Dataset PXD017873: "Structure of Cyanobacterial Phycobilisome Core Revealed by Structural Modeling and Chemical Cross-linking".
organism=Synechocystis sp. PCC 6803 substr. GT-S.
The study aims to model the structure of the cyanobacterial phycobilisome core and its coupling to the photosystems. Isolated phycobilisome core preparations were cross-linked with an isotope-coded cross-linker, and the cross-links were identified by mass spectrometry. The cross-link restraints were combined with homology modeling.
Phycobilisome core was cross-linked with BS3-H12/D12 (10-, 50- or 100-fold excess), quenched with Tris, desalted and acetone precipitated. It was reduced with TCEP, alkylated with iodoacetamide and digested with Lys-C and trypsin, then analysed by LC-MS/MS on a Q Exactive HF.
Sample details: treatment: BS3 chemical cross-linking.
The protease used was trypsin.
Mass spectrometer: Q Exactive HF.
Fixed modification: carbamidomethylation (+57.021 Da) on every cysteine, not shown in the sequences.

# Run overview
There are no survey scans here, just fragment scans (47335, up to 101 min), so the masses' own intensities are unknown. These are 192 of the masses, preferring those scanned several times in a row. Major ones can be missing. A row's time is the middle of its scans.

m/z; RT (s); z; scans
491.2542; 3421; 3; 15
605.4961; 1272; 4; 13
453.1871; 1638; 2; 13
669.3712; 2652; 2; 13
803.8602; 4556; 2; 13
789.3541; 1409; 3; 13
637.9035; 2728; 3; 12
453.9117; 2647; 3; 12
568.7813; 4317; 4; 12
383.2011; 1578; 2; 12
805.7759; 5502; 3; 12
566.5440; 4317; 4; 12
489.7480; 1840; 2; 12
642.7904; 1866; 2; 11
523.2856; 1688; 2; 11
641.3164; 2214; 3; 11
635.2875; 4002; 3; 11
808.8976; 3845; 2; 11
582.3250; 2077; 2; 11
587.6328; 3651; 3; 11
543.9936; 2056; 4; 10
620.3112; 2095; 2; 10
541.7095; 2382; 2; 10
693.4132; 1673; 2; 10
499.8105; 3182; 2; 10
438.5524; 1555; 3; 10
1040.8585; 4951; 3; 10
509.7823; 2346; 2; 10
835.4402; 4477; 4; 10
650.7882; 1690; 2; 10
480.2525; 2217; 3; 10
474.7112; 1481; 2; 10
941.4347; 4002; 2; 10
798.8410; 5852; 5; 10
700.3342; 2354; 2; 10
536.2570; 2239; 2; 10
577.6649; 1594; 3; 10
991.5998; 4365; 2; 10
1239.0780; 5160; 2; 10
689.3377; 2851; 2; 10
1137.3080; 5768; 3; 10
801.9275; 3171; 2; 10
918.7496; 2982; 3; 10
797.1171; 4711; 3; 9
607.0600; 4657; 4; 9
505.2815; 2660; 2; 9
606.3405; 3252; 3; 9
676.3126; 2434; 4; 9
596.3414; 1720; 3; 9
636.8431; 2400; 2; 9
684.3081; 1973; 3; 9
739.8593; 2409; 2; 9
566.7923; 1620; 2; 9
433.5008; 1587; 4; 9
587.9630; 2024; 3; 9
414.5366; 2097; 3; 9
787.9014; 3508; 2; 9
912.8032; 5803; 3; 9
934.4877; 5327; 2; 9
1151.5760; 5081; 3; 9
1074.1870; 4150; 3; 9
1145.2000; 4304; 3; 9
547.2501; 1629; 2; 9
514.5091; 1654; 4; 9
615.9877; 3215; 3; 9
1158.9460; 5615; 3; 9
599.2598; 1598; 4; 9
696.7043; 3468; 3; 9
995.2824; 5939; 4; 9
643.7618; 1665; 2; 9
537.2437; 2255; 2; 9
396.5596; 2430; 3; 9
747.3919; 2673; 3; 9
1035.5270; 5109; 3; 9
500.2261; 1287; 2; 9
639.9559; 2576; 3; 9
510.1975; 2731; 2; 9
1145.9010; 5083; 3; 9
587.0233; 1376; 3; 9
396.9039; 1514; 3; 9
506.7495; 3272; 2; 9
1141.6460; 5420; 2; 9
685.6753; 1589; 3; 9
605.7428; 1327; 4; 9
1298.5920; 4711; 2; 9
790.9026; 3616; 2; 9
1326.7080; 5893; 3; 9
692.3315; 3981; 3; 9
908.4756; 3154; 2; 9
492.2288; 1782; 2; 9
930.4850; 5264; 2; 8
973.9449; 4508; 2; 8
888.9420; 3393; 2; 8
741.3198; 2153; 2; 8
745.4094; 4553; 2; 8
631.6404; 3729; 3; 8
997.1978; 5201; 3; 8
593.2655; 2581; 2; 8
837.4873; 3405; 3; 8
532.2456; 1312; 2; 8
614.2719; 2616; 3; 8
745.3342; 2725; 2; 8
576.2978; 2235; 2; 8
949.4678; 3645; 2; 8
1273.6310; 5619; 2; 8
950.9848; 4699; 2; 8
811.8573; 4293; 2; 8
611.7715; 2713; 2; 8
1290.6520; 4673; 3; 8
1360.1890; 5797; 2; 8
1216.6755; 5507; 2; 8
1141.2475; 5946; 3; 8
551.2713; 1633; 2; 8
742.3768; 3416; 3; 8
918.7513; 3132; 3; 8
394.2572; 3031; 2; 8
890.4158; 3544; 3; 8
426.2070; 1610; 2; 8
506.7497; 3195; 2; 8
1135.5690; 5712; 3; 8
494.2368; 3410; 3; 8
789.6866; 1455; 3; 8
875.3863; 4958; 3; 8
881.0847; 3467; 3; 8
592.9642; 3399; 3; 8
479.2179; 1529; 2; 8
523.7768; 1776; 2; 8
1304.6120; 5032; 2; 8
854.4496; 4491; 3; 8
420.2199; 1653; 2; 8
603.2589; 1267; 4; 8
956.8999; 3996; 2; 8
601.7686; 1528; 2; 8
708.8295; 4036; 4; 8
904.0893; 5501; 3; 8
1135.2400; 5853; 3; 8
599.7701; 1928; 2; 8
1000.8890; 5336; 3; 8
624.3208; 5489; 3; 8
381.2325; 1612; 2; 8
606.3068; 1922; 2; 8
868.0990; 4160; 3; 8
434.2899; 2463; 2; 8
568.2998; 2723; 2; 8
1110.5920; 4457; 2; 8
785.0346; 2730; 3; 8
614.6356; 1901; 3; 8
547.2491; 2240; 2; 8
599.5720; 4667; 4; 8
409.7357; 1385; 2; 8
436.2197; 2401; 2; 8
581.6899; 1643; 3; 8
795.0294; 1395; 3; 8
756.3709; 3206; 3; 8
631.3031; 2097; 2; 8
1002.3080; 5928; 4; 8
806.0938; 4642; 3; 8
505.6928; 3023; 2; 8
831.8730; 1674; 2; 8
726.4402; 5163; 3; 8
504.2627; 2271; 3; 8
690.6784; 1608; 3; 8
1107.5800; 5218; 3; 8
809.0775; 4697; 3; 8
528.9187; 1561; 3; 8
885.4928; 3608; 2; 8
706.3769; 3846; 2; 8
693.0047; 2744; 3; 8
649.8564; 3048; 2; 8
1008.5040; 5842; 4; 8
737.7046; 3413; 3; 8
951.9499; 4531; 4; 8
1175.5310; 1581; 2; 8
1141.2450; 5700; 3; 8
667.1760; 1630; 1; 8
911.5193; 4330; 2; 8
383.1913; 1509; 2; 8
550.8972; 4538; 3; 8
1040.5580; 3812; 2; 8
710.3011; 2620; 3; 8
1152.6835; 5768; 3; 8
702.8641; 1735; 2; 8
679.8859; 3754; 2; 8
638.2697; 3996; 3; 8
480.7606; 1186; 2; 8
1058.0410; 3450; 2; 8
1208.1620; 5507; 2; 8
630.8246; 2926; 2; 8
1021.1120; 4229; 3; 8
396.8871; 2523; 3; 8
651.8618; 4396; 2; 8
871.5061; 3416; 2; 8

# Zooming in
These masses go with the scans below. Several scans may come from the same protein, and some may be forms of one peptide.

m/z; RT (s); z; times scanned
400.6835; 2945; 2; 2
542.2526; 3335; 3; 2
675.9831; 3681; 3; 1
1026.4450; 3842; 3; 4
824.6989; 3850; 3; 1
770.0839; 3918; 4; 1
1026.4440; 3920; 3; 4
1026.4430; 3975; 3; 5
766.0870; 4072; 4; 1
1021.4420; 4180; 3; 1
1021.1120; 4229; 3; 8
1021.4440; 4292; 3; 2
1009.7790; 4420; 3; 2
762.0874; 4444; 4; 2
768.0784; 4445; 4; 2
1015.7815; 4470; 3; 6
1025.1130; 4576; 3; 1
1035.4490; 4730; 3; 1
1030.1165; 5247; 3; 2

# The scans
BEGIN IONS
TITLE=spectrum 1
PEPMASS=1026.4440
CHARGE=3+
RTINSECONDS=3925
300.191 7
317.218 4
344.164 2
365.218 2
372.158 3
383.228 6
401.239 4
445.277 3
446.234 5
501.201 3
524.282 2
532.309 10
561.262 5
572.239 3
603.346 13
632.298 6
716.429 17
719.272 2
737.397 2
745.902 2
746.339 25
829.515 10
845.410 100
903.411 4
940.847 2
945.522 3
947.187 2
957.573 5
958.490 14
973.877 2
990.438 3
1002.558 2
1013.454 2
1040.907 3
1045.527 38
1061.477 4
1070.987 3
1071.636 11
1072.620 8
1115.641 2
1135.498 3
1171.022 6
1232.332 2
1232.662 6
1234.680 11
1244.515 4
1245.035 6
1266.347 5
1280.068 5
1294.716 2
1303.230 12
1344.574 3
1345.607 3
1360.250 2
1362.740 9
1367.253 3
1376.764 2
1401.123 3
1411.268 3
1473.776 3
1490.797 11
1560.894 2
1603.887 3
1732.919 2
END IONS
Labelled peaks: y7 = 903.411; y8 = 990.438; y9 = 1061.477; y18^2+ = 1013.454; y19^2+ = 1070.987; y20^2+ = 1135.498; y21^2+ = 1171.022; y23^2+ = 1280.068; y24^2+ = 1344.574; y25^2+ = 1401.123; b3-18 = 372.158; b4-18 = 501.201; b5-18 = 572.239; b6-18 = 719.272
Ranked matches: {"EM[+15.9949]IEAM[+15.9949]AEDSSLNSTDFIASPFDHMTR": "90%"}

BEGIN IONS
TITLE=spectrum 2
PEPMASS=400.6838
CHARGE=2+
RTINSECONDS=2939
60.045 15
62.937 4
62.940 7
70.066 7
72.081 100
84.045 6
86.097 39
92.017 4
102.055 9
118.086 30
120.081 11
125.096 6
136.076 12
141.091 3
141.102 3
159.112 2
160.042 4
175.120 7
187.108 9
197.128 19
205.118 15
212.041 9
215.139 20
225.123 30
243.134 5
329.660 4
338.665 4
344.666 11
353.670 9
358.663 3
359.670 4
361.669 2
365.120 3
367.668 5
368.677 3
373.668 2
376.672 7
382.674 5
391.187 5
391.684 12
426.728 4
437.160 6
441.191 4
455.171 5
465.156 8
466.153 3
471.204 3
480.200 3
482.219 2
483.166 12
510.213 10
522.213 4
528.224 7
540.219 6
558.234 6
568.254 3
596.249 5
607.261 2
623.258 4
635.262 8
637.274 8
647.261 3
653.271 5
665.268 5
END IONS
Labelled peaks: y1 = 118.086; y2 = 205.118; y4 = 471.204; y5 = 558.234; b2 = 243.134; b4 = 483.166; b5 = 596.249; y2-18 = 187.108; y5-18 = 540.219; b2-18 = 225.123; b4-18 = 465.156; b6-18 = 665.268; a1 = 102.055; a2 = 215.139; a4 = 455.171; a5 = 568.254; imm(S) = 60.045; imm(V) = 72.081; imm(E-18) = 84.045; imm(L/I) = 86.097
Ranked matches: {"ELSELSV with an aluminium ion in place of three protons (+23.958 Da); the site is not settled": "90%"}

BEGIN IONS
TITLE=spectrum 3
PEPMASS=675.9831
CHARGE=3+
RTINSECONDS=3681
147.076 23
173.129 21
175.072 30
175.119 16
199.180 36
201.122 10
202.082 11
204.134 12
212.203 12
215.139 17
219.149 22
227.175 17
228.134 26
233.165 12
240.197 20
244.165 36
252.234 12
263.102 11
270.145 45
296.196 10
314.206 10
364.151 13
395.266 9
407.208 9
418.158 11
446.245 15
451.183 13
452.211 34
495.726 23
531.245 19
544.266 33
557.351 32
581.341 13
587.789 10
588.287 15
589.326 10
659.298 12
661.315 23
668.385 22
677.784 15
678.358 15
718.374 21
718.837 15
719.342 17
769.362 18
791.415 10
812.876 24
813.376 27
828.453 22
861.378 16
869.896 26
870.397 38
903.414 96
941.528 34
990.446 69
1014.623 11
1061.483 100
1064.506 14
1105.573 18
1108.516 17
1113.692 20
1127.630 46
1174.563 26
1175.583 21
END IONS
Relative to scan 1, this peptide measures about 1051.38 Da lighter. Shared peaks include that scan's y7, y8 and y9.
Labelled peaks: y1 = 175.119; y3 = 407.208; y4 = 544.266; y5 = 659.298; y7 = 903.414; y7^2+ = 452.211; y8 = 990.446; y8^2+ = 495.726; y9 = 1061.483; y9^2+ = 531.245; y10 = 1174.563; y10^2+ = 587.789; y12^2+ = 718.837; y13^2+ = 769.362; y14^2+ = 812.876; y15^2+ = 869.896; b2 = 175.072; y15-17^2+ = 861.378; b3-18 = 270.145; a2 = 147.076; SL-28 internal = 173.129; SL internal = 201.122; NS internal = 202.082; LN internal = 228.134; DF internal = 263.102; TDF internal = 364.151; NSTD internal = 418.158; STDF internal = 451.183; y12^2+ iso1 = 719.342; y14^2+ iso1 = 813.376; y15^2+ iso1 = 870.397
Ranked matches: {"SSLNSTDFIASPFDHMTR": "99%"}

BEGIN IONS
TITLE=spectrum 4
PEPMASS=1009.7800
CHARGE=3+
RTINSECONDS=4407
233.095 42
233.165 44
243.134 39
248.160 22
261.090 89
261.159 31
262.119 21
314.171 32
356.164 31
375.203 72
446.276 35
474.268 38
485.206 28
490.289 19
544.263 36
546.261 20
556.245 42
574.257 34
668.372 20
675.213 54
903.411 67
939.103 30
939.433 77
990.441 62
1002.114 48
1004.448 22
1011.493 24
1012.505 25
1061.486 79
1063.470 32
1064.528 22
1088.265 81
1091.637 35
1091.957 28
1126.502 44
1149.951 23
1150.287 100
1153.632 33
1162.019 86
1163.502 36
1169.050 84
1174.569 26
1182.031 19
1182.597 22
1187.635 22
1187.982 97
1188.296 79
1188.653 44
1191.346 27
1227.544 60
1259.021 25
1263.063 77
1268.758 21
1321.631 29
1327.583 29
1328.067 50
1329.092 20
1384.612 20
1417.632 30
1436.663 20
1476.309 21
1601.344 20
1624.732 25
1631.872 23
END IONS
Labelled peaks: y4 = 544.263; y7 = 903.411; y8 = 990.441; y9 = 1061.486; y10 = 1174.569; y11 = 1321.631; y12 = 1436.663; y14 = 1624.732; y18^2+ = 1004.448; y20^2+ = 1126.502; y21^2+ = 1162.019; y22^2+ = 1227.544; y23^2+ = 1263.063; y24^2+ = 1327.583; b2 = 261.090; b5 = 574.257; b3-18 = 356.164; b4-18 = 485.206; b5-18 = 556.245; a2 = 233.095; a5 = 546.261; IEA internal = 314.171
Ranked matches: {"EMIEAMAEDS[-18.0106]SLNSTDFIASPFDHMTR": "25%", "EMIEAMAEDSS[-18.0106]LNSTDFIASPFDHMTR": "25%", "EMIEAMAED[-18.0106]SSLNSTDFIASPFDHMTR": "15%", "EMIEAMAEDSSLNS[-18.0106]TDFIASPFDHMTR": "5%"}
These differ only in where the modification sits.

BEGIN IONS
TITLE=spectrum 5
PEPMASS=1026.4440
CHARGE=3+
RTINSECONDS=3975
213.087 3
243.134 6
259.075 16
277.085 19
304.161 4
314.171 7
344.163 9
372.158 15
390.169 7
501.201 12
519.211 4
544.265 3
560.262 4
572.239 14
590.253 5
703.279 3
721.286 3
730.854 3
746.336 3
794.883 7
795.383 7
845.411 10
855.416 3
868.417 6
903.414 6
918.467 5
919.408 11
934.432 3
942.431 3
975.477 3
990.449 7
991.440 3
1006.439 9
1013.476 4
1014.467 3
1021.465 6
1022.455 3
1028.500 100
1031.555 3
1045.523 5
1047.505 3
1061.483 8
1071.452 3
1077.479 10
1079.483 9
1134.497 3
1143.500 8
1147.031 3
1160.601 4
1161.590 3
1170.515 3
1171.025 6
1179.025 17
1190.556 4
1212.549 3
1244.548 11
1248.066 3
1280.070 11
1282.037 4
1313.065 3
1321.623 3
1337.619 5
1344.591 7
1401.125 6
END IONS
The same precursor as scan 1. A modification may sit on another residue here, which would move the fragments between the two sites. Shared peaks include scan 1's y23^2+, y24^2+ and y25^2+.
Labelled peaks: y4 = 560.262; y7 = 919.408; y8 = 1006.439; y9 = 1077.479; y10 = 1190.556; y11 = 1337.619; y16^2+ = 934.432; y18^2+ = 1021.465; y20^2+ = 1143.500; y21^2+ = 1179.025; y22^2+ = 1244.548; y23^2+ = 1280.070; y24^2+ = 1344.591; y25^2+ = 1401.125; b2 = 277.085; b3 = 390.169; b4 = 519.211; b5 = 590.253; b6 = 721.286; y7-64 = 855.416; y9-64 = 1013.476; y20-18^2+ = 1134.497; y21-17^2+ = 1170.515; y22-64^2+ = 1212.549; y23-64^2+ = 1248.066; b2-64 = 213.087; b2-18 = 259.075; b3-18 = 372.158; b4-18 = 501.201; b5-18 = 572.239; b6-18 = 703.279; IE internal = 243.134; IEA internal = 314.171; y21-17^2+ iso1 = 1171.025
Ranked matches: {"EM[+15.9949]IEAMAEDSSLNSTDFIASPFDHM[+15.9949]TR": "98%"}

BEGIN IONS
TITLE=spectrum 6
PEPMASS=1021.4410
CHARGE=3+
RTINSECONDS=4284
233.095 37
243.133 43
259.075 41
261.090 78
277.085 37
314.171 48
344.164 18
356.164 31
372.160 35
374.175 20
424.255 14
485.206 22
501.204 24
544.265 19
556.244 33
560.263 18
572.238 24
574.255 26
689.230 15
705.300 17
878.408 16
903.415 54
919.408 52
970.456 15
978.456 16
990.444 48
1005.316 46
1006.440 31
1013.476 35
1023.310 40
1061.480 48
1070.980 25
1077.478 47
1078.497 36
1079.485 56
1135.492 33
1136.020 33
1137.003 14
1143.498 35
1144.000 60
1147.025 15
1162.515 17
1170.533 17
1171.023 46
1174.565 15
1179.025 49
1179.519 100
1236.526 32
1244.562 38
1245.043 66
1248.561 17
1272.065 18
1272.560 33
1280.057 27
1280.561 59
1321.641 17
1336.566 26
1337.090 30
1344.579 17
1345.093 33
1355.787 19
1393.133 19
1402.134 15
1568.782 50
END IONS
Relative to scan 5, this peptide measures about 15.01 Da lighter. Recurring here: scan 5's y4, y7, y8 and y9.
Labelled peaks: y4 = 560.263; y7 = 919.408; y8 = 1006.440; y9 = 1077.478; y17^2+ = 978.456; y19^2+ = 1079.485; y20^2+ = 1144.000; y21^2+ = 1179.519; y22^2+ = 1245.043; y23^2+ = 1280.561; y24^2+ = 1345.093; b2 = 261.090; b3 = 374.175; b5 = 574.255; b6 = 705.300; y19-17^2+ = 1070.980; y20-17^2+ = 1135.492; y21-17^2+ = 1171.023; y22-17^2+ = 1236.526; y23-64^2+ = 1248.561; y24-17^2+ = 1336.566; b3-18 = 356.164; b4-18 = 485.206; b5-18 = 556.244; a2 = 233.095; IE internal = 243.133; IEA internal = 314.171
Ranked matches: {"EMIEAMAEDSSLN[+0.9840]STDFIASPFDHM[+15.9949]TR": "70%", "EMIEAMAEDSSLN[+0.9840]STDFIASPFDH[+15.9949]MTR": "5%"}
These differ only in where the modification sits.

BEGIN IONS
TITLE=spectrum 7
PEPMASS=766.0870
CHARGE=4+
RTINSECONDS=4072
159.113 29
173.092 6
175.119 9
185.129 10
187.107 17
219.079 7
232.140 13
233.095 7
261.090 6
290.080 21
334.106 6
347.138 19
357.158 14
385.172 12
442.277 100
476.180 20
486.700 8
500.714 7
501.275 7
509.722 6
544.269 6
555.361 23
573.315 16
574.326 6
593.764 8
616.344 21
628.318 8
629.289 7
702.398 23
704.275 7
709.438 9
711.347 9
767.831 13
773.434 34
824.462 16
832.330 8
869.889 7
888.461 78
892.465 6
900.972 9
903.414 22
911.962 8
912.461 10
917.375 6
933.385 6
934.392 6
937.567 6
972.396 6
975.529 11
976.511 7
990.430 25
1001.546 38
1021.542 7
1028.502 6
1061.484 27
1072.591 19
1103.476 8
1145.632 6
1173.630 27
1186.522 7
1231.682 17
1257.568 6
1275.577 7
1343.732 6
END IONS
Compared with scan 5, this peptide measures about 15.99 Da lighter. Moved by the same mass: that scan's b2 to 261.090, y4 to 544.269, y7 to 903.414, y9 to 1061.484.
Labelled peaks: y1 = 175.119; y4 = 544.269; y7 = 903.414; y9 = 1061.484; y15^2+ = 869.889; b2 = 261.090; b9-64 = 972.396; a2 = 233.095
Ranked matches: {"EMIEAM[+15.9949]AEDSSLNSTDFIASPFDHMTR": "85%"}

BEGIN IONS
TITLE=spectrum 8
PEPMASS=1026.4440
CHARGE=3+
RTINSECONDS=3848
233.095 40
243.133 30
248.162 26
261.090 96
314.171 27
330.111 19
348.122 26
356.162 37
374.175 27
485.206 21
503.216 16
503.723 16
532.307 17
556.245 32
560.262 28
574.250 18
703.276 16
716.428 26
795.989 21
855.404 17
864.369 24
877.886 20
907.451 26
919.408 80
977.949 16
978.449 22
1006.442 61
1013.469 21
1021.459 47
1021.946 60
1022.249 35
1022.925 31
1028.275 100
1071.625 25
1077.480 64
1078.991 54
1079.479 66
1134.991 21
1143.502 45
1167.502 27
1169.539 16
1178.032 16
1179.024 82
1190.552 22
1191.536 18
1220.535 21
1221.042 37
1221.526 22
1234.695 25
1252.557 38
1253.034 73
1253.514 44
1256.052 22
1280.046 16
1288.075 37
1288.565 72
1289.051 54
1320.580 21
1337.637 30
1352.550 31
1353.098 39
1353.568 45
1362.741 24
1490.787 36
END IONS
The same precursor as scan 5, but 2 min earlier. A modification may sit on another residue here, which would move the fragments between the two sites. Shared peaks include scan 5's y7, y8, y9, y10, y11, y18^2+, y20^2+ and y21^2+.
Labelled peaks: y4 = 560.262; y7 = 919.408; y8 = 1006.442; y8^2+ = 503.723; y9 = 1077.480; y10 = 1190.552; y11 = 1337.637; y15^2+ = 877.886; y17^2+ = 977.949; y18^2+ = 1021.459; y19^2+ = 1078.991; y20^2+ = 1143.502; y21^2+ = 1179.024; y22^2+ = 1252.557; y23^2+ = 1288.075; b2 = 261.090; b3 = 374.175; b4 = 503.216; b5 = 574.250; y20-17^2+ = 1134.991; y22-64^2+ = 1220.535; y23-64^2+ = 1256.052; b3-18 = 356.162; b4-18 = 485.206; b5-18 = 556.245; b6-18 = 703.276; a2 = 233.095; IE internal = 243.133; IEA internal = 314.171; EAM[+15.9949]-18 internal = 330.111; EAM[+15.9949] internal = 348.122; y17^2+ iso1 = 978.449; y22-64^2+ iso1 = 1221.042
Ranked matches: {"EMIEAM[+15.9949]AEDSSLNSTDFIASPFDHM[+15.9949]TR": "98%"}

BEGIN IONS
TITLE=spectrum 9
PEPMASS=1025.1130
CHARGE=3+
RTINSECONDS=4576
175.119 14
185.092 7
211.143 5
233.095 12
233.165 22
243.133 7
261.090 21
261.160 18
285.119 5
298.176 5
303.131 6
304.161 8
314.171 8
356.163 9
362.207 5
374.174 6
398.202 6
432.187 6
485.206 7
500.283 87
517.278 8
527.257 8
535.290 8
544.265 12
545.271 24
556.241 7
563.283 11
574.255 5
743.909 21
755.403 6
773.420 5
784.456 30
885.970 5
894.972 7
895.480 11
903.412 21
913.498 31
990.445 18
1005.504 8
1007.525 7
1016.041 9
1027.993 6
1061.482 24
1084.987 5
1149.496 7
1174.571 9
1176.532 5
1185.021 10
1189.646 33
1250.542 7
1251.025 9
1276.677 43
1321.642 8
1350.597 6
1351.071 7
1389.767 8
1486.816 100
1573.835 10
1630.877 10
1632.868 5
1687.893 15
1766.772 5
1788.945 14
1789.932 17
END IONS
Labelled peaks: y1 = 175.119; y4 = 544.265; y7 = 903.412; y8 = 990.445; y9 = 1061.482; y10 = 1174.571; y11 = 1321.642; y15 = 1766.772; y19^2+ = 1084.987; y20^2+ = 1149.496; y21^2+ = 1185.021; y22^2+ = 1250.542; b2 = 261.090; b3 = 374.174; b5 = 574.255; b3-18 = 356.163; b4-18 = 485.206; b5-18 = 556.241; a2 = 233.095; IEA internal = 314.171
Ranked matches: {"EMIEAMAEDSSLNS[+27.9949]TDFIASPFDHMTR": "50%", "EMIEAMAEDSSLNST[+27.9949]DFIASPFDHMTR": "20%", "EMIEAMAEDSS[+27.9949]LNSTDFIASPFDHMTR": "10%", "EMIEAMAEDS[+27.9949]SLNSTDFIASPFDHMTR": "10%"}
These differ only in where the modification sits.

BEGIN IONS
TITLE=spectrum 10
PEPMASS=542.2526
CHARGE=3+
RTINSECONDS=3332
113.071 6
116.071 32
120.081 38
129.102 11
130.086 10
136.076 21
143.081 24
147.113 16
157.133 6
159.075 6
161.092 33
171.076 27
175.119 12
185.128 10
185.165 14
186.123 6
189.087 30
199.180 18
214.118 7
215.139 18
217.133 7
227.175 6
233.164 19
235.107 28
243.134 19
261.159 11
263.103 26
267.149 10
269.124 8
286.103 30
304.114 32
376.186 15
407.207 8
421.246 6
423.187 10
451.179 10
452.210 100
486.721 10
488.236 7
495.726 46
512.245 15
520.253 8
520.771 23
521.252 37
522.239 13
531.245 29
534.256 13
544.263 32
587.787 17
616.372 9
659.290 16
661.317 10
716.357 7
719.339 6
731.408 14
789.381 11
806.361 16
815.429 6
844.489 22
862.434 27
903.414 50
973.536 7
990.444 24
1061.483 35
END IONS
Relative to scan 3, the neutral mass is about 401.19 Da lighter. Recurring here: scan 3's y5, y7, y7^2+, y8, y8^2+, y9, y9^2+ and y10^2+.
Labelled peaks: y1 = 175.119; y3 = 407.207; y4 = 544.263; y5 = 659.290; y6 = 806.361; y7 = 903.414; y7^2+ = 452.210; y8 = 990.444; y8^2+ = 495.726; y9 = 1061.483; y9^2+ = 531.245; y10^2+ = 587.787; y11^2+ = 661.317; b2 = 189.087; b3 = 304.114; b4 = 451.179; y8-18^2+ = 486.721; y9-18^2+ = 522.239; b2-18 = 171.076; b3-18 = 286.103; a2 = 161.092; a4 = 423.187; IA-28 internal = 157.133; AS internal = 159.075; IA internal = 185.128; FI-28 internal = 233.164; DF-28 internal = 235.107; FI internal = 261.159; DF internal = 263.103; DFI internal = 376.186; imm(F) = 120.081
Ranked matches: {"STDFIASPFDHMTR": "99%"}

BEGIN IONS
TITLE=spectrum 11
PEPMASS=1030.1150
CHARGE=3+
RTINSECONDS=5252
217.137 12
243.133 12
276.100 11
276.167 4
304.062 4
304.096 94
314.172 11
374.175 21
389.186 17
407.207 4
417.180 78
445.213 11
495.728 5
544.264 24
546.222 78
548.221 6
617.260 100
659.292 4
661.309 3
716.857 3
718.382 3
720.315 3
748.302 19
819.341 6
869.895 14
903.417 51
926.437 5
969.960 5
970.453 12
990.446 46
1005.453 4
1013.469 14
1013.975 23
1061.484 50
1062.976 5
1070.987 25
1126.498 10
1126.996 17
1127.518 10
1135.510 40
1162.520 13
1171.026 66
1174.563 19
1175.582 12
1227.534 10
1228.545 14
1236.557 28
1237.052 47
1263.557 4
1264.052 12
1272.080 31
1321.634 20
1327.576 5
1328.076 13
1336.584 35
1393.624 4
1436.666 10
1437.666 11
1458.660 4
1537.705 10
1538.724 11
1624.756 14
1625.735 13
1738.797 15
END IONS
Relative to scan 1, the neutral mass is about 11.01 Da heavier. The peaks in common include that scan's y7, y8, y9, y18^2+, y19^2+, y20^2+ and y21^2+.
Labelled peaks: y2 = 276.167; y3 = 407.207; y4 = 544.264; y5 = 659.292; y7 = 903.417; y8 = 990.446; y8^2+ = 495.728; y9 = 1061.484; y10 = 1174.563; y11 = 1321.634; y12 = 1436.666; y13 = 1537.705; y14 = 1624.756; y15 = 1738.797; y15^2+ = 869.895; y16^2+ = 926.437; y17^2+ = 969.960; y18^2+ = 1013.469; y19^2+ = 1070.987; y20^2+ = 1135.510; y21^2+ = 1171.026; y22^2+ = 1236.557; y23^2+ = 1272.080; y24^2+ = 1336.584; y26^2+ = 1458.660; b2 = 304.096; b3 = 417.180; b4 = 546.222; b5 = 617.260; b6 = 748.302; b7 = 819.341; y20-18^2+ = 1126.498; y20-17^2+ = 1126.996; y21-17^2+ = 1162.520; y22-18^2+ = 1227.534; y23-17^2+ = 1263.557; y24-18^2+ = 1327.576; y24-17^2+ = 1328.076; a2 = 276.100; a3 = 389.186; IE internal = 243.133; IEA internal = 314.172; MIE internal = 374.175; MIEA internal = 445.213; y17^2+ iso1 = 970.453; y18^2+ iso1 = 1013.975; y22^2+ iso1 = 1237.052; y12 iso1 = 1437.666
Ranked matches: {"[+43.0058]-EMIEAMAEDSSLNSTDFIASPFDHMTR": "90%"}

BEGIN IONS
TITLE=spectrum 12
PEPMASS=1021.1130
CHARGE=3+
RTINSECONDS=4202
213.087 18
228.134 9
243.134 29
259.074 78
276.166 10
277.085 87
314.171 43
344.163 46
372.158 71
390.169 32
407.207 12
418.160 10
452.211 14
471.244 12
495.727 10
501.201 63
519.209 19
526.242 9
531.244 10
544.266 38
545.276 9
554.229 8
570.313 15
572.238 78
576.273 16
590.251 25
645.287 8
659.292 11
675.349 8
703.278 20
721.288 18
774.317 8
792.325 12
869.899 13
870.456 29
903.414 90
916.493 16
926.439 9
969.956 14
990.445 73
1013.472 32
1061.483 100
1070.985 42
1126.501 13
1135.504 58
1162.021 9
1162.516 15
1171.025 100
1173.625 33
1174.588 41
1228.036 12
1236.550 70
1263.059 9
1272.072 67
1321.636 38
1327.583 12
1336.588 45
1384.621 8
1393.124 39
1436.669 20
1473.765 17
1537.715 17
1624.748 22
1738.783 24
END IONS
The same neutral mass as scan 7, at another charge, but 2 min later. A modification may sit on another residue here, which would move the fragments between the two sites. Recurring here: that scan's y4, y7, y9 and y15^2+.
Labelled peaks: y2 = 276.166; y3 = 407.207; y4 = 544.266; y5 = 659.292; y7 = 903.414; y7^2+ = 452.211; y8 = 990.445; y8^2+ = 495.727; y9 = 1061.483; y9^2+ = 531.244; y11 = 1321.636; y12 = 1436.669; y13 = 1537.715; y14 = 1624.748; y15 = 1738.783; y15^2+ = 869.899; y16^2+ = 926.439; y17^2+ = 969.956; y18^2+ = 1013.472; y19^2+ = 1070.985; y20^2+ = 1135.504; y21^2+ = 1171.025; y22^2+ = 1236.550; y23^2+ = 1272.072; y24^2+ = 1336.588; y25^2+ = 1393.124; b2 = 277.085; b3 = 390.169; b4 = 519.209; b5 = 590.251; b6 = 721.288; b7 = 792.325; y20-18^2+ = 1126.501; y21-18^2+ = 1162.021; y21-17^2+ = 1162.516; y22-17^2+ = 1228.036; y23-18^2+ = 1263.059; y24-18^2+ = 1327.583; y25-17^2+ = 1384.621; b2-64 = 213.087; b2-18 = 259.074; b3-18 = 372.158; b4-18 = 501.201; b5-18 = 572.238; b6-18 = 703.278; b7-18 = 774.317; LN internal = 228.134; IE internal = 243.134; IEA internal = 314.171
Ranked matches: {"EM[+15.9949]IEAMAEDSSLNSTDFIASPFDHMTR": "99%"}

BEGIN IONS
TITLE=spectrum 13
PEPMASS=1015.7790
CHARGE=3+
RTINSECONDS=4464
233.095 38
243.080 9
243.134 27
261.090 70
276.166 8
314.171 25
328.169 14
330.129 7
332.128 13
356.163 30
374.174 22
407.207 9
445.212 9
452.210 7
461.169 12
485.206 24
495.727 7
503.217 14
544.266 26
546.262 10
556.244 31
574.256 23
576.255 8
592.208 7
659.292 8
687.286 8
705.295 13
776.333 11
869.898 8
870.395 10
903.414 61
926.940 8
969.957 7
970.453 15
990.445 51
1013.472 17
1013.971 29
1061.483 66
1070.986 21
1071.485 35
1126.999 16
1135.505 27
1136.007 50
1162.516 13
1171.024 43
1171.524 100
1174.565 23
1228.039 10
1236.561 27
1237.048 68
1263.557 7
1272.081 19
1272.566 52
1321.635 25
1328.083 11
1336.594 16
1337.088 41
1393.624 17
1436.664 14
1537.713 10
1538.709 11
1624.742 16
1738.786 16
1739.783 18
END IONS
Compared with scan 12, the neutral mass is about 16.00 Da lighter. Shared peaks include scan 12's y15, y15^2+, y17^2+, y18^2+, y19^2+, y20^2+, y21^2+ and y24^2+. Moved by the same mass: scan 12's b2 to 261.090, b3 to 374.174, b4 to 503.217, b5 to 574.256, b6 to 705.295.
Labelled peaks: y2 = 276.166; y3 = 407.207; y4 = 544.266; y5 = 659.292; y7 = 903.414; y7^2+ = 452.210; y8 = 990.445; y8^2+ = 495.727; y9 = 1061.483; y10 = 1174.565; y11 = 1321.635; y12 = 1436.664; y13 = 1537.713; y14 = 1624.742; y15 = 1738.786; y15^2+ = 869.898; y17^2+ = 969.957; y18^2+ = 1013.472; y19^2+ = 1070.986; y20^2+ = 1135.505; y21^2+ = 1171.024; y24^2+ = 1336.594; b2 = 261.090; b3 = 374.174; b4 = 503.217; b5 = 574.256; b6 = 705.295; b7 = 776.333; y20-17^2+ = 1126.999; y21-17^2+ = 1162.516; y22-17^2+ = 1228.039; y23-17^2+ = 1263.557; b2-18 = 243.080; b3-18 = 356.163; b4-18 = 485.206; b5-18 = 556.244; b6-18 = 687.286; a2 = 233.095; a5 = 546.262; IE internal = 243.134; IEA internal = 314.171; EAM internal = 332.128; MIEA internal = 445.212; y15^2+ iso1 = 870.395; y17^2+ iso1 = 970.453; y18^2+ iso1 = 1013.971; y19^2+ iso1 = 1071.485; y20^2+ iso1 = 1136.007; y21^2+ iso1 = 1171.524; y24^2+ iso1 = 1337.088; y13 iso1 = 1538.709; y15 iso1 = 1739.783
Ranked matches: {"EMIEAMAEDSSLNSTDFIASPFDHMTR": "99%"}

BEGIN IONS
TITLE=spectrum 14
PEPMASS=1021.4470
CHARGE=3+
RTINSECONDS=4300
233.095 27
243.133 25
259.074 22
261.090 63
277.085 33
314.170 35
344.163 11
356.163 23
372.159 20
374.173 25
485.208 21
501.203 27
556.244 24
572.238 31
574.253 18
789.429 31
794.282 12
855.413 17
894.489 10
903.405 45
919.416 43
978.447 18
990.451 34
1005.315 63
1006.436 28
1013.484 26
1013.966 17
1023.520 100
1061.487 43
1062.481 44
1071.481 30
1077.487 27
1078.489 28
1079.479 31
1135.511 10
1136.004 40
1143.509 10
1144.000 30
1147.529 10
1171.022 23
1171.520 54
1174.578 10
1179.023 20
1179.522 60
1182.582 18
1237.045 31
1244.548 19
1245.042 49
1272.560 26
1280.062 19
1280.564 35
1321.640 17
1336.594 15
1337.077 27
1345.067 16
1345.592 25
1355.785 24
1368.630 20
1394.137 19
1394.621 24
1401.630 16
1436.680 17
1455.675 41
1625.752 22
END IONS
Against scan 7, this peptide measures about 1.00 Da heavier. Recurring here: that scan's b2, y7 and y9.
Labelled peaks: y7 = 903.405; y8 = 990.451; y9 = 1061.487; y10 = 1174.578; y11 = 1321.640; y12 = 1436.680; y18^2+ = 1013.966; y19^2+ = 1071.481; y20^2+ = 1136.004; y21^2+ = 1171.520; y22^2+ = 1245.042; y23^2+ = 1280.564; y24^2+ = 1345.067; y25^2+ = 1401.630; b2 = 261.090; b3 = 374.173; b5 = 574.253; y19-18^2+ = 1062.481; b3-18 = 356.163; b4-18 = 485.208; b5-18 = 556.244; a2 = 233.095; IEA internal = 314.170
Ranked matches: {"EMIEAM[+15.9949]AEDSSLN[+0.9840]STDFIASPFDHMTR": "50%", "EM[+15.9949]IEAMAEDSSLN[+0.9840]STDFIASPFDHMTR": "15%", "EMIEAM[+15.9949]AEDSSLNSTDFIASPFDHMTR via the M+1 peak": "10%"}

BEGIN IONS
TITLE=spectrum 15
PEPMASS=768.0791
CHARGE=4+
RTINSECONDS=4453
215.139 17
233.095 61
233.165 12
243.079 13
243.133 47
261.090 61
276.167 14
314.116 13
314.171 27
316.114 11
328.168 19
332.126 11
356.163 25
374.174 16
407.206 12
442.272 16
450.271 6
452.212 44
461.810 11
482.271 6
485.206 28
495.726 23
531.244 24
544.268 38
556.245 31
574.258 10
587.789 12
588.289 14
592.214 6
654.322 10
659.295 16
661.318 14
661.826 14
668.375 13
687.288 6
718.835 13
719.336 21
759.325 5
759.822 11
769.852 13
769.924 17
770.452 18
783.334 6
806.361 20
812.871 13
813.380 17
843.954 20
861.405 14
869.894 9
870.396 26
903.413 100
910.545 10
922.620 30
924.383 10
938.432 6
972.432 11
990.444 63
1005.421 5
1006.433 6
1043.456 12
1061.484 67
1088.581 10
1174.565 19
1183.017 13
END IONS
Compared with scan 13, the neutral mass is about 23.97 Da heavier. The peaks in common include scan 13's y5, y7, y7^2+, y8, y8^2+, y9, y10 and y15^2+. Moved by the same mass, divided by the ion's charge: scan 13's y21^2+ to 1183.017.
Labelled peaks: y2 = 276.167; y3 = 407.206; y4 = 544.268; y5 = 659.295; y6 = 806.361; y7 = 903.413; y7^2+ = 452.212; y8 = 990.444; y8^2+ = 495.726; y9 = 1061.484; y9^2+ = 531.244; y10 = 1174.565; y10^2+ = 587.789; y11^2+ = 661.318; y12^2+ = 718.835; y14^2+ = 812.871; y15^2+ = 869.894; y21^2+ = 1183.017; b2 = 261.090; b3 = 374.174; b5 = 574.258; y8-18 = 972.432; y9-18 = 1043.456; b2-18 = 243.079; b3-18 = 356.163; b4-18 = 485.206; b5-18 = 556.245; b6-18 = 687.288; a2 = 233.095; IE-28 internal = 215.139; IE internal = 243.133; EAM-18 internal = 314.116; IEA internal = 314.171; EAM internal = 332.126; y10^2+ iso1 = 588.289; y11^2+ iso1 = 661.826; y12^2+ iso1 = 719.336; y14^2+ iso1 = 813.380
Ranked matches: {"EMIEAMAEDSSLNSTDFIASPFDHMTR plus an aluminium ion in place of three protons (+23.958 Da), site not determined": "90%"}

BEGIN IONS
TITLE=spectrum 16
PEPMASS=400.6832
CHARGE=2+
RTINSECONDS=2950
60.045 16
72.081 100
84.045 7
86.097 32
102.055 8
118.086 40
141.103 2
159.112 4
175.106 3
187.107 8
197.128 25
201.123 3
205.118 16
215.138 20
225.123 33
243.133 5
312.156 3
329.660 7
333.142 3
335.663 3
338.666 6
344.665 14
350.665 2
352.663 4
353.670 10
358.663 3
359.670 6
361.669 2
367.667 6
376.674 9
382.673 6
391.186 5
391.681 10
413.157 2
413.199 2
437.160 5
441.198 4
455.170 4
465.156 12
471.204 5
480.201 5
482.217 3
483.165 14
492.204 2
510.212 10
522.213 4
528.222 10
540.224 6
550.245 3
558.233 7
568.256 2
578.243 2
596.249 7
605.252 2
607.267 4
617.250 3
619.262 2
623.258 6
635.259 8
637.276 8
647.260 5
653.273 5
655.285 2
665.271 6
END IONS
The same precursor as scan 2 and at about the same time. Shared peaks include that scan's b2, b4, b5, y1, y2, y4 and y5.
Labelled peaks: y1 = 118.086; y2 = 205.118; y4 = 471.204; y5 = 558.233; b2 = 243.133; b4 = 483.165; b5 = 596.249; y2-18 = 187.107; y5-18 = 540.224; b2-18 = 225.123; b3-18 = 312.156; b4-18 = 465.156; b5-18 = 578.243; b6-18 = 665.271; a1 = 102.055; a2 = 215.138; a4 = 455.170; a5 = 568.256; parent-18^2+ = 391.681; LS internal = 201.123; imm(S) = 60.045; imm(V) = 72.081; imm(E-18) = 84.045; imm(L/I) = 86.097
Ranked matches: {"ELSELSV with an aluminium ion in place of three protons (+23.958 Da) (unlocalised)": "90%"}

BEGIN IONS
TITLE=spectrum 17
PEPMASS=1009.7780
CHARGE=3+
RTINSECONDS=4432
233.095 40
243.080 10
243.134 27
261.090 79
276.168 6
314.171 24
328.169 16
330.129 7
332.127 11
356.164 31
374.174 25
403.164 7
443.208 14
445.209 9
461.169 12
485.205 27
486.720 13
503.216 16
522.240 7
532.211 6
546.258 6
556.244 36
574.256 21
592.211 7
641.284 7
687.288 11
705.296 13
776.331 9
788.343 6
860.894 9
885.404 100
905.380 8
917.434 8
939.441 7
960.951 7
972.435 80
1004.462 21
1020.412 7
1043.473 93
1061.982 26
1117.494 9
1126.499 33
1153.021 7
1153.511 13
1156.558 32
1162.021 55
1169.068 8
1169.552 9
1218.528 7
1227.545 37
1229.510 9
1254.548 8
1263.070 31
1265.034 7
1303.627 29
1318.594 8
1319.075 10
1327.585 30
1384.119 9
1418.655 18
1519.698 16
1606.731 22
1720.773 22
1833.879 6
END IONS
Compared with scan 13, the neutral mass is about 18.00 Da lighter. Recurring here: scan 13's b2, b3, b4, b5, b6, b7 and y2. Moved by the same mass, divided by the ion's charge: that scan's y5 to 641.284, y7 to 885.404, y7^2+ to 443.208, y8 to 972.435, y8^2+ to 486.720.
Labelled peaks: y2 = 276.168; y5 = 641.284; y6 = 788.343; y7 = 885.404; y7^2+ = 443.208; y8 = 972.435; y8^2+ = 486.720; y9 = 1043.473; y9^2+ = 522.240; y10 = 1156.558; y11 = 1303.627; y12 = 1418.655; y13 = 1519.698; y14 = 1606.731; y15 = 1720.773; y15^2+ = 860.894; y16 = 1833.879; y16^2+ = 917.434; y17^2+ = 960.951; y18^2+ = 1004.462; y19^2+ = 1061.982; y20^2+ = 1126.499; y21^2+ = 1162.021; y22^2+ = 1227.545; y23^2+ = 1263.070; y24^2+ = 1327.585; y25^2+ = 1384.119; b2 = 261.090; b3 = 374.174; b4 = 503.216; b5 = 574.256; b6 = 705.296; b7 = 776.331; b8 = 905.380; b9 = 1020.412; y20-18^2+ = 1117.494; y21-18^2+ = 1153.021; y21-17^2+ = 1153.511; y22-18^2+ = 1218.528; y23-17^2+ = 1254.548; y24-17^2+ = 1319.075; b2-18 = 243.080; b3-18 = 356.164; b4-18 = 485.205; b5-18 = 556.244; b6-18 = 687.288; a2 = 233.095; a5 = 546.258; IE internal = 243.134; IEA internal = 314.171; EAM internal = 332.127; EAMA internal = 403.164; MIEA internal = 445.209
Ranked matches: {"EMIEAMAEDSSLNSTDFIASPFD[-18.0106]HMTR": "80%"}

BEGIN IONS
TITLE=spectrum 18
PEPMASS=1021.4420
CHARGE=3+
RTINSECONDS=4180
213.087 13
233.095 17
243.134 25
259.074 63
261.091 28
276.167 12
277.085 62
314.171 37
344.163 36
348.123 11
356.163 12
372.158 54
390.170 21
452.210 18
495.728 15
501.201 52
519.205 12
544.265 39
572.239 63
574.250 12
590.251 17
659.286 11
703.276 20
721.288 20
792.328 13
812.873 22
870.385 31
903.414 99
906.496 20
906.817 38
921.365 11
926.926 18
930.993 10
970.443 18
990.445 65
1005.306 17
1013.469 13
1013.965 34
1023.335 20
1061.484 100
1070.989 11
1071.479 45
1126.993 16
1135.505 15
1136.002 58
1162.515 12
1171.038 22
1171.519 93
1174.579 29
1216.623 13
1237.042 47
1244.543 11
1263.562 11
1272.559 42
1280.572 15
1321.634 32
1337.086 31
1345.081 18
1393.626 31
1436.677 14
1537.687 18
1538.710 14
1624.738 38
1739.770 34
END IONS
Relative to scan 7, this peptide measures about 0.99 Da heavier. The peaks in common include that scan's y4, y7 and y9. Moved by the same mass, divided by the ion's charge: that scan's y15^2+ to 870.385.
Labelled peaks: y2 = 276.167; y4 = 544.265; y5 = 659.286; y7 = 903.414; y7^2+ = 452.210; y8 = 990.445; y8^2+ = 495.728; y9 = 1061.484; y10 = 1174.579; y11 = 1321.634; y12 = 1436.677; y13 = 1537.687; y14 = 1624.738; y14^2+ = 812.873; y15 = 1739.770; y15^2+ = 870.385; y16^2+ = 926.926; y17^2+ = 970.443; y18^2+ = 1013.965; y19^2+ = 1071.479; y20^2+ = 1136.002; y21^2+ = 1171.519; y22^2+ = 1237.042; y23^2+ = 1272.559; y24^2+ = 1337.086; y25^2+ = 1393.626; b2 = 277.085; b3 = 390.170; b4 = 519.205; b5 = 590.251; b6 = 721.288; b7 = 792.328; b8 = 921.365; y20-18^2+ = 1126.993; y21-18^2+ = 1162.515; y23-18^2+ = 1263.562; b2-64 = 213.087; b2-18 = 259.074; b3-18 = 372.158; b4-18 = 501.201; b5-18 = 572.239; b6-18 = 703.276; MT internal = 233.095; IE internal = 243.134; IEA internal = 314.171
Ranked matches: {"EM[+15.9949]IEAMAEDSSLN[+0.9840]STDFIASPFDHMTR": "99%"}

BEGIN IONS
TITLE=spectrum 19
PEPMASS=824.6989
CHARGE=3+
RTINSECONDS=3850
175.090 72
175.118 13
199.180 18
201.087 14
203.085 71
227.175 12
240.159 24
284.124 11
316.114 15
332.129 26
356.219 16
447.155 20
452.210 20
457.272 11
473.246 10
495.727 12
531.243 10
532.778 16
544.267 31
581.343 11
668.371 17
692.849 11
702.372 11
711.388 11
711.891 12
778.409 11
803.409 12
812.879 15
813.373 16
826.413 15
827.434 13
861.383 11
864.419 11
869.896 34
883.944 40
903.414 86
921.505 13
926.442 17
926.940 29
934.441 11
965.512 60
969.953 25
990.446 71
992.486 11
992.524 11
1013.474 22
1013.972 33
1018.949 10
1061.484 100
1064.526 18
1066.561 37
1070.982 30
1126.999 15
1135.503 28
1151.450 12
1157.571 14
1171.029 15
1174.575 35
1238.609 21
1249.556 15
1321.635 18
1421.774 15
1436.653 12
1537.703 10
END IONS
Relative to scan 3, this peptide measures about 446.15 Da heavier. The peaks in common include scan 3's y7^2+, y8, y8^2+, y9, y9^2+, y10, y14^2+ and y15^2+.
Labelled peaks: y1 = 175.118; y4 = 544.267; y7 = 903.414; y7^2+ = 452.210; y8 = 990.446; y8^2+ = 495.727; y9 = 1061.484; y9^2+ = 531.243; y10 = 1174.575; y11 = 1321.635; y12 = 1436.653; y13 = 1537.703; y14^2+ = 812.879; y15^2+ = 869.896; y16^2+ = 926.442; y17^2+ = 969.953; y18^2+ = 1013.474; y19^2+ = 1070.982; y20^2+ = 1135.503; y21^2+ = 1171.029; b2 = 203.085; b3 = 332.129; b4 = 447.155; b11 = 1151.450; y15-17^2+ = 861.383; y20-17^2+ = 1126.999; a2 = 175.090; AE internal = 201.087; AED internal = 316.114; y14^2+ iso1 = 813.373; y16^2+ iso1 = 926.940; y18^2+ iso1 = 1013.972
Ranked matches: {"MAEDSSLNSTDFIASPFDHMTR": "99%"}

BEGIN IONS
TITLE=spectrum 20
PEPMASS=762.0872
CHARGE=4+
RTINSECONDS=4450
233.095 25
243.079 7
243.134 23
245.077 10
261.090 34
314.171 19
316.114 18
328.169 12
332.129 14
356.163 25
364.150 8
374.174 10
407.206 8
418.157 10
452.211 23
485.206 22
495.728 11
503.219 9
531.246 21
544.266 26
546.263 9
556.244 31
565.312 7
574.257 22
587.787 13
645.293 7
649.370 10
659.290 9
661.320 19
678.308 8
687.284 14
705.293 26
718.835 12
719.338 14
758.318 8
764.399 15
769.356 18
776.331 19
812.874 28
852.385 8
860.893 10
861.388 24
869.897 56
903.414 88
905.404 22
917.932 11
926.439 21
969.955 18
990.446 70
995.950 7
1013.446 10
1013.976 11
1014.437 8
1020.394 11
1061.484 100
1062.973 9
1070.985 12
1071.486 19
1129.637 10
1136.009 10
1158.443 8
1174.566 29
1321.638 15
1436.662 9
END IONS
The same neutral mass as scan 13, at another charge and at about the same time. The peaks in common include scan 13's y8^2+, y9, y10, y11, y12, y15^2+, y17^2+ and y19^2+.
Labelled peaks: y3 = 407.206; y4 = 544.266; y5 = 659.290; y7 = 903.414; y7^2+ = 452.211; y8 = 990.446; y8^2+ = 495.728; y9 = 1061.484; y9^2+ = 531.246; y10 = 1174.566; y10^2+ = 587.787; y11 = 1321.638; y11^2+ = 661.320; y12 = 1436.662; y12^2+ = 718.835; y13^2+ = 769.356; y14^2+ = 812.874; y15^2+ = 869.897; y16^2+ = 926.439; y17^2+ = 969.955; y19^2+ = 1070.985; b2 = 261.090; b3 = 374.174; b4 = 503.219; b5 = 574.257; b6 = 705.293; b7 = 776.331; b9 = 1020.394; y15-18^2+ = 860.893; y15-17^2+ = 861.388; y16-17^2+ = 917.932; b2-18 = 243.079; b3-18 = 356.163; b4-18 = 485.206; b5-18 = 556.244; b6-18 = 687.284; b7-18 = 758.318; a2 = 233.095; a5 = 546.263; IE internal = 243.134; ED internal = 245.077; IEA internal = 314.171; AED internal = 316.114; EAM internal = 332.129; TDF internal = 364.150; NSTD internal = 418.157; y12^2+ iso1 = 719.338; y19^2+ iso1 = 1071.486
Ranked matches: {"EMIEAMAEDSSLNSTDFIASPFDHMTR": "99%"}

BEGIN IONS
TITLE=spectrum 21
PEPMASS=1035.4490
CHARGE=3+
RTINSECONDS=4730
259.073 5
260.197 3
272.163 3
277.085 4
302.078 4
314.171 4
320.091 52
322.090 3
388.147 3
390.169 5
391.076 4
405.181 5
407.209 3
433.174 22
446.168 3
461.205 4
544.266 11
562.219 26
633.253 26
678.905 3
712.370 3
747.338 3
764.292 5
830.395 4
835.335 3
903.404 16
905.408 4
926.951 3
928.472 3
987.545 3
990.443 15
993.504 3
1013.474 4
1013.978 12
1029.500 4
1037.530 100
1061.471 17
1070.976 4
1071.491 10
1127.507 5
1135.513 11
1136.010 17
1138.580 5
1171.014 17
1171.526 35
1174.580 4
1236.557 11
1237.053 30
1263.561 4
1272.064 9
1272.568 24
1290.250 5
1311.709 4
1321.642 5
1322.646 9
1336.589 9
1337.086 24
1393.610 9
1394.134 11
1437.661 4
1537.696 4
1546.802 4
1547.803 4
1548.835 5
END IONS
Compared with scan 11, this peptide measures about 16.00 Da heavier. Recurring here: scan 11's y13, y18^2+, y19^2+, y20^2+, y21^2+, y22^2+, y23^2+ and y24^2+. Shifted by that mass: that scan's b2 to 320.091, b3 to 433.174, b4 to 562.219, b5 to 633.253, b6 to 764.292.
Labelled peaks: y3 = 407.209; y4 = 544.266; y7 = 903.404; y8 = 990.443; y9 = 1061.471; y10 = 1174.580; y11 = 1321.642; y13 = 1537.696; y18^2+ = 1013.474; y19^2+ = 1070.976; y20^2+ = 1135.513; y21^2+ = 1171.014; y22^2+ = 1236.557; y23^2+ = 1272.064; y24^2+ = 1336.589; b2 = 320.091; b3 = 433.174; b4 = 562.219; b5 = 633.253; b6 = 764.292; b7 = 835.335; y23-17^2+ = 1263.561; b2-18 = 302.078; a3 = 405.181; IAS internal = 272.163; IEA internal = 314.171; M[+15.9949]IE internal = 390.169; M[+15.9949]IEA internal = 461.205; y20^2+ iso1 = 1136.010; y21^2+ iso1 = 1171.526; y22^2+ iso1 = 1237.053; y23^2+ iso1 = 1272.568; y24^2+ iso1 = 1337.086
Ranked matches: {"[+43.0058]-EM[+15.9949]IEAMAEDSSLNSTDFIASPFDHMTR": "90%"}

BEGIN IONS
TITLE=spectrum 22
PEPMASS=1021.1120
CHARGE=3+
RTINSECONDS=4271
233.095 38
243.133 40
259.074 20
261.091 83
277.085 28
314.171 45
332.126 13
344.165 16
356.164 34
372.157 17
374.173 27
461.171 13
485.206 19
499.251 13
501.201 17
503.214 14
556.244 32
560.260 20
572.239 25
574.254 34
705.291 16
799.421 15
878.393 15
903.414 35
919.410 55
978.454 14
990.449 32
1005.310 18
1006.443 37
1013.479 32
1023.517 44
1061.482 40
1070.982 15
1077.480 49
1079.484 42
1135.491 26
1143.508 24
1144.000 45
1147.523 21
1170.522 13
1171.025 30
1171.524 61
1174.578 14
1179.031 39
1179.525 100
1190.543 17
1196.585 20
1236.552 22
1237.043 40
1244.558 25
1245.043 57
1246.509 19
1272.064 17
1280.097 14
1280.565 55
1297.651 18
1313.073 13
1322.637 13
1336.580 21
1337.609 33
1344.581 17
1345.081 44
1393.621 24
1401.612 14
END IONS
Compared with scan 5, the neutral mass is about 16.00 Da lighter. The peaks in common include that scan's y8, y9, y10, y11, y20^2+, y21^2+, y22^2+ and y24^2+. Moved by the same mass: that scan's b2 to 261.091, b3 to 374.173, b4 to 503.214, b5 to 574.254, b6 to 705.291.
Labelled peaks: y4 = 560.260; y7 = 919.410; y8 = 1006.443; y9 = 1077.480; y10 = 1190.543; y11 = 1337.609; y20^2+ = 1143.508; y21^2+ = 1179.031; y22^2+ = 1244.558; y24^2+ = 1344.581; b2 = 261.091; b3 = 374.173; b4 = 503.214; b5 = 574.254; b6 = 705.291; y9-64 = 1013.479; y21-17^2+ = 1170.522; b3-18 = 356.164; b4-18 = 485.206; b5-18 = 556.244; a2 = 233.095; IEA internal = 314.171; EAM internal = 332.126; y20^2+ iso1 = 1144.000; y21-17^2+ iso1 = 1171.025; y21-17^2+ iso2 = 1171.524; y21^2+ iso1 = 1179.525; y24^2+ iso1 = 1345.081
Ranked matches: {"EMIEAMAEDSSLNSTDFIASPFDHM[+15.9949]TR": "85%"}

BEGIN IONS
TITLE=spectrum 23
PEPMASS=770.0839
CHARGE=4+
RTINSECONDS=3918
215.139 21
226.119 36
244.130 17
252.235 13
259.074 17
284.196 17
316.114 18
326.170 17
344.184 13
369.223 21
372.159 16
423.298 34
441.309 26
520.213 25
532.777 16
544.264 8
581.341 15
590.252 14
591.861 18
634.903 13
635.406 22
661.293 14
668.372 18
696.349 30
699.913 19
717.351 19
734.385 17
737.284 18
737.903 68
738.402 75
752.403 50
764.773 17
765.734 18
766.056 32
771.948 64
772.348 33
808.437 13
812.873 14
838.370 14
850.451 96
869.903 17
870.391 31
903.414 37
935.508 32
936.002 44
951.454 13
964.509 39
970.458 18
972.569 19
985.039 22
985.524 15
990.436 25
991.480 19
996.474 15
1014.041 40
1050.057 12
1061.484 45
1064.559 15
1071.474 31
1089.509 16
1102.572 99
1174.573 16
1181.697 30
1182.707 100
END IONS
Same neutral mass as scan 1, in a different charge state and at about the same time. Recurring here: that scan's y7, y8 and y9.
Labelled peaks: y4 = 544.264; y7 = 903.414; y8 = 990.436; y9 = 1061.484; y10 = 1174.573; y14^2+ = 812.873; y15^2+ = 869.903; b5 = 590.252; b6 = 737.284; b2-18 = 259.074; b3-64 = 326.170; b3-18 = 372.159
Ranked matches: {"EM[+15.9949]IEAM[+15.9949]AEDSSLNSTDFIASPFDHMTR": "90%"}

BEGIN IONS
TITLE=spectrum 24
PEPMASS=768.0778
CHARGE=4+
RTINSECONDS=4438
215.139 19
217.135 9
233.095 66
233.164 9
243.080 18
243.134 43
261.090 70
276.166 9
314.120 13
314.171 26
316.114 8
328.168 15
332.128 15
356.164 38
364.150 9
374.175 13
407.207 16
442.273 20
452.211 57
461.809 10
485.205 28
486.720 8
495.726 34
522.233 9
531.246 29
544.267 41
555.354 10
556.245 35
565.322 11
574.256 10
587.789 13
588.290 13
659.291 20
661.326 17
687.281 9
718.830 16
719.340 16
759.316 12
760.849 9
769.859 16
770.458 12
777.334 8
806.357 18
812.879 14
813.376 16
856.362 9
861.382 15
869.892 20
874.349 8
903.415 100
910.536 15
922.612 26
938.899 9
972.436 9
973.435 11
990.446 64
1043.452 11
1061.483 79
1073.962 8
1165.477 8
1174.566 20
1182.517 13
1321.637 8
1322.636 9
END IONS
Same precursor as scan 15 and at about the same time. The peaks in common include scan 15's y9, y9^2+, y10, y10^2+, y11^2+, y12^2+, y14^2+ and y15^2+.
Labelled peaks: y2 = 276.166; y3 = 407.207; y4 = 544.267; y5 = 659.291; y6 = 806.357; y7 = 903.415; y7^2+ = 452.211; y8 = 990.446; y8^2+ = 495.726; y9 = 1061.483; y9^2+ = 531.246; y10 = 1174.566; y10^2+ = 587.789; y11 = 1321.637; y11^2+ = 661.326; y12^2+ = 718.830; y14^2+ = 812.879; y15^2+ = 869.892; y23^3+ = 856.362; b2 = 261.090; b3 = 374.175; b5 = 574.256; y8-18 = 972.436; y8-18^2+ = 486.720; y13-17^2+ = 760.849; y15-17^2+ = 861.382; y19-18^2+ = 1073.962; b2-18 = 243.080; b3-18 = 356.164; b4-18 = 485.205; b5-18 = 556.245; b6-18 = 687.281; a2 = 233.095; IE-28 internal = 215.139; IE internal = 243.134; EAM-18 internal = 314.120; IEA internal = 314.171; EAM internal = 332.128; TDF internal = 364.150; y10^2+ iso1 = 588.290; y14^2+ iso1 = 813.376; y8-18 iso1 = 973.435; y11 iso1 = 1322.636
Ranked matches: {"EMIEAMAEDSSLNSTDFIASPFDHMTR plus an aluminium ion in place of three protons (+23.958 Da), site not determined": "90%"}

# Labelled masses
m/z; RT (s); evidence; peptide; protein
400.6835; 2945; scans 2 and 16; ELSELSV and an aluminium ion in place of three protons (+23.958 Da), position not fixed by the fragments; apcF
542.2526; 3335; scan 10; STDFIASPFDHMTR; apcF
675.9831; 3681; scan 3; SSLNSTDFIASPFDHMTR; apcF
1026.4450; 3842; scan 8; EMIEAM[+15.9949]AEDSSLNSTDFIASPFDHM[+15.9949]TR; apcF
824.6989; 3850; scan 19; MAEDSSLNSTDFIASPFDHMTR; apcF
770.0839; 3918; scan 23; EM[+15.9949]IEAM[+15.9949]AEDSSLNSTDFIASPFDHMTR; apcF
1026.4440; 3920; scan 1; EM[+15.9949]IEAM[+15.9949]AEDSSLNSTDFIASPFDHMTR; apcF
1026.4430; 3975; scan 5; EM[+15.9949]IEAMAEDSSLNSTDFIASPFDHM[+15.9949]TR; apcF
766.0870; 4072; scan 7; EMIEAM[+15.9949]AEDSSLNSTDFIASPFDHMTR; apcF
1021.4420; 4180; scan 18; EM[+15.9949]IEAMAEDSSLN[+0.9840]STDFIASPFDHMTR; apcF
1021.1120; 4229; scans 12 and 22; EM[+15.9949]IEAMAEDSSLNSTDFIASPFDHMTR; apcF
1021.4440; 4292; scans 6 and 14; EMIEAMAEDSSLN[+0.9840]STDFIASPFDHM[+15.9949]TR (uncertain); apcF, if the peptide is right
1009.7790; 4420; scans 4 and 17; EMIEAMAEDSSLNSTDFIASPFD[-18.0106]HMTR (uncertain); apcF, if the peptide is right
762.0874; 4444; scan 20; EMIEAMAEDSSLNSTDFIASPFDHMTR; apcF
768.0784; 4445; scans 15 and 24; EMIEAMAEDSSLNSTDFIASPFDHMTR with an aluminium ion in place of three protons (+23.958 Da); the site is not settled; apcF
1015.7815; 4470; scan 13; EMIEAMAEDSSLNSTDFIASPFDHMTR; apcF
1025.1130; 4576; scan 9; EMIEAMAEDSSLNS[+27.9949]TDFIASPFDHMTR (site uncertain); apcF
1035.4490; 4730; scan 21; [+43.0058]-EM[+15.9949]IEAMAEDSSLNSTDFIASPFDHMTR; apcF
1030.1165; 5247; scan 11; [+43.0058]-EMIEAMAEDSSLNSTDFIASPFDHMTR; apcF

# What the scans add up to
- Scans 1, 2, 3, 5, 7, 8, 9, 10, 11, 12, 13, 15, 16, 18, 19, 20, 21, 22, 23 and 24: 5 peptides of Allophycocyanin subunit beta-18 (apcF, P74551). These scans cover residues 136-169 of its 169 residues. Scans 4, 6, 14 and 17 may belong here too.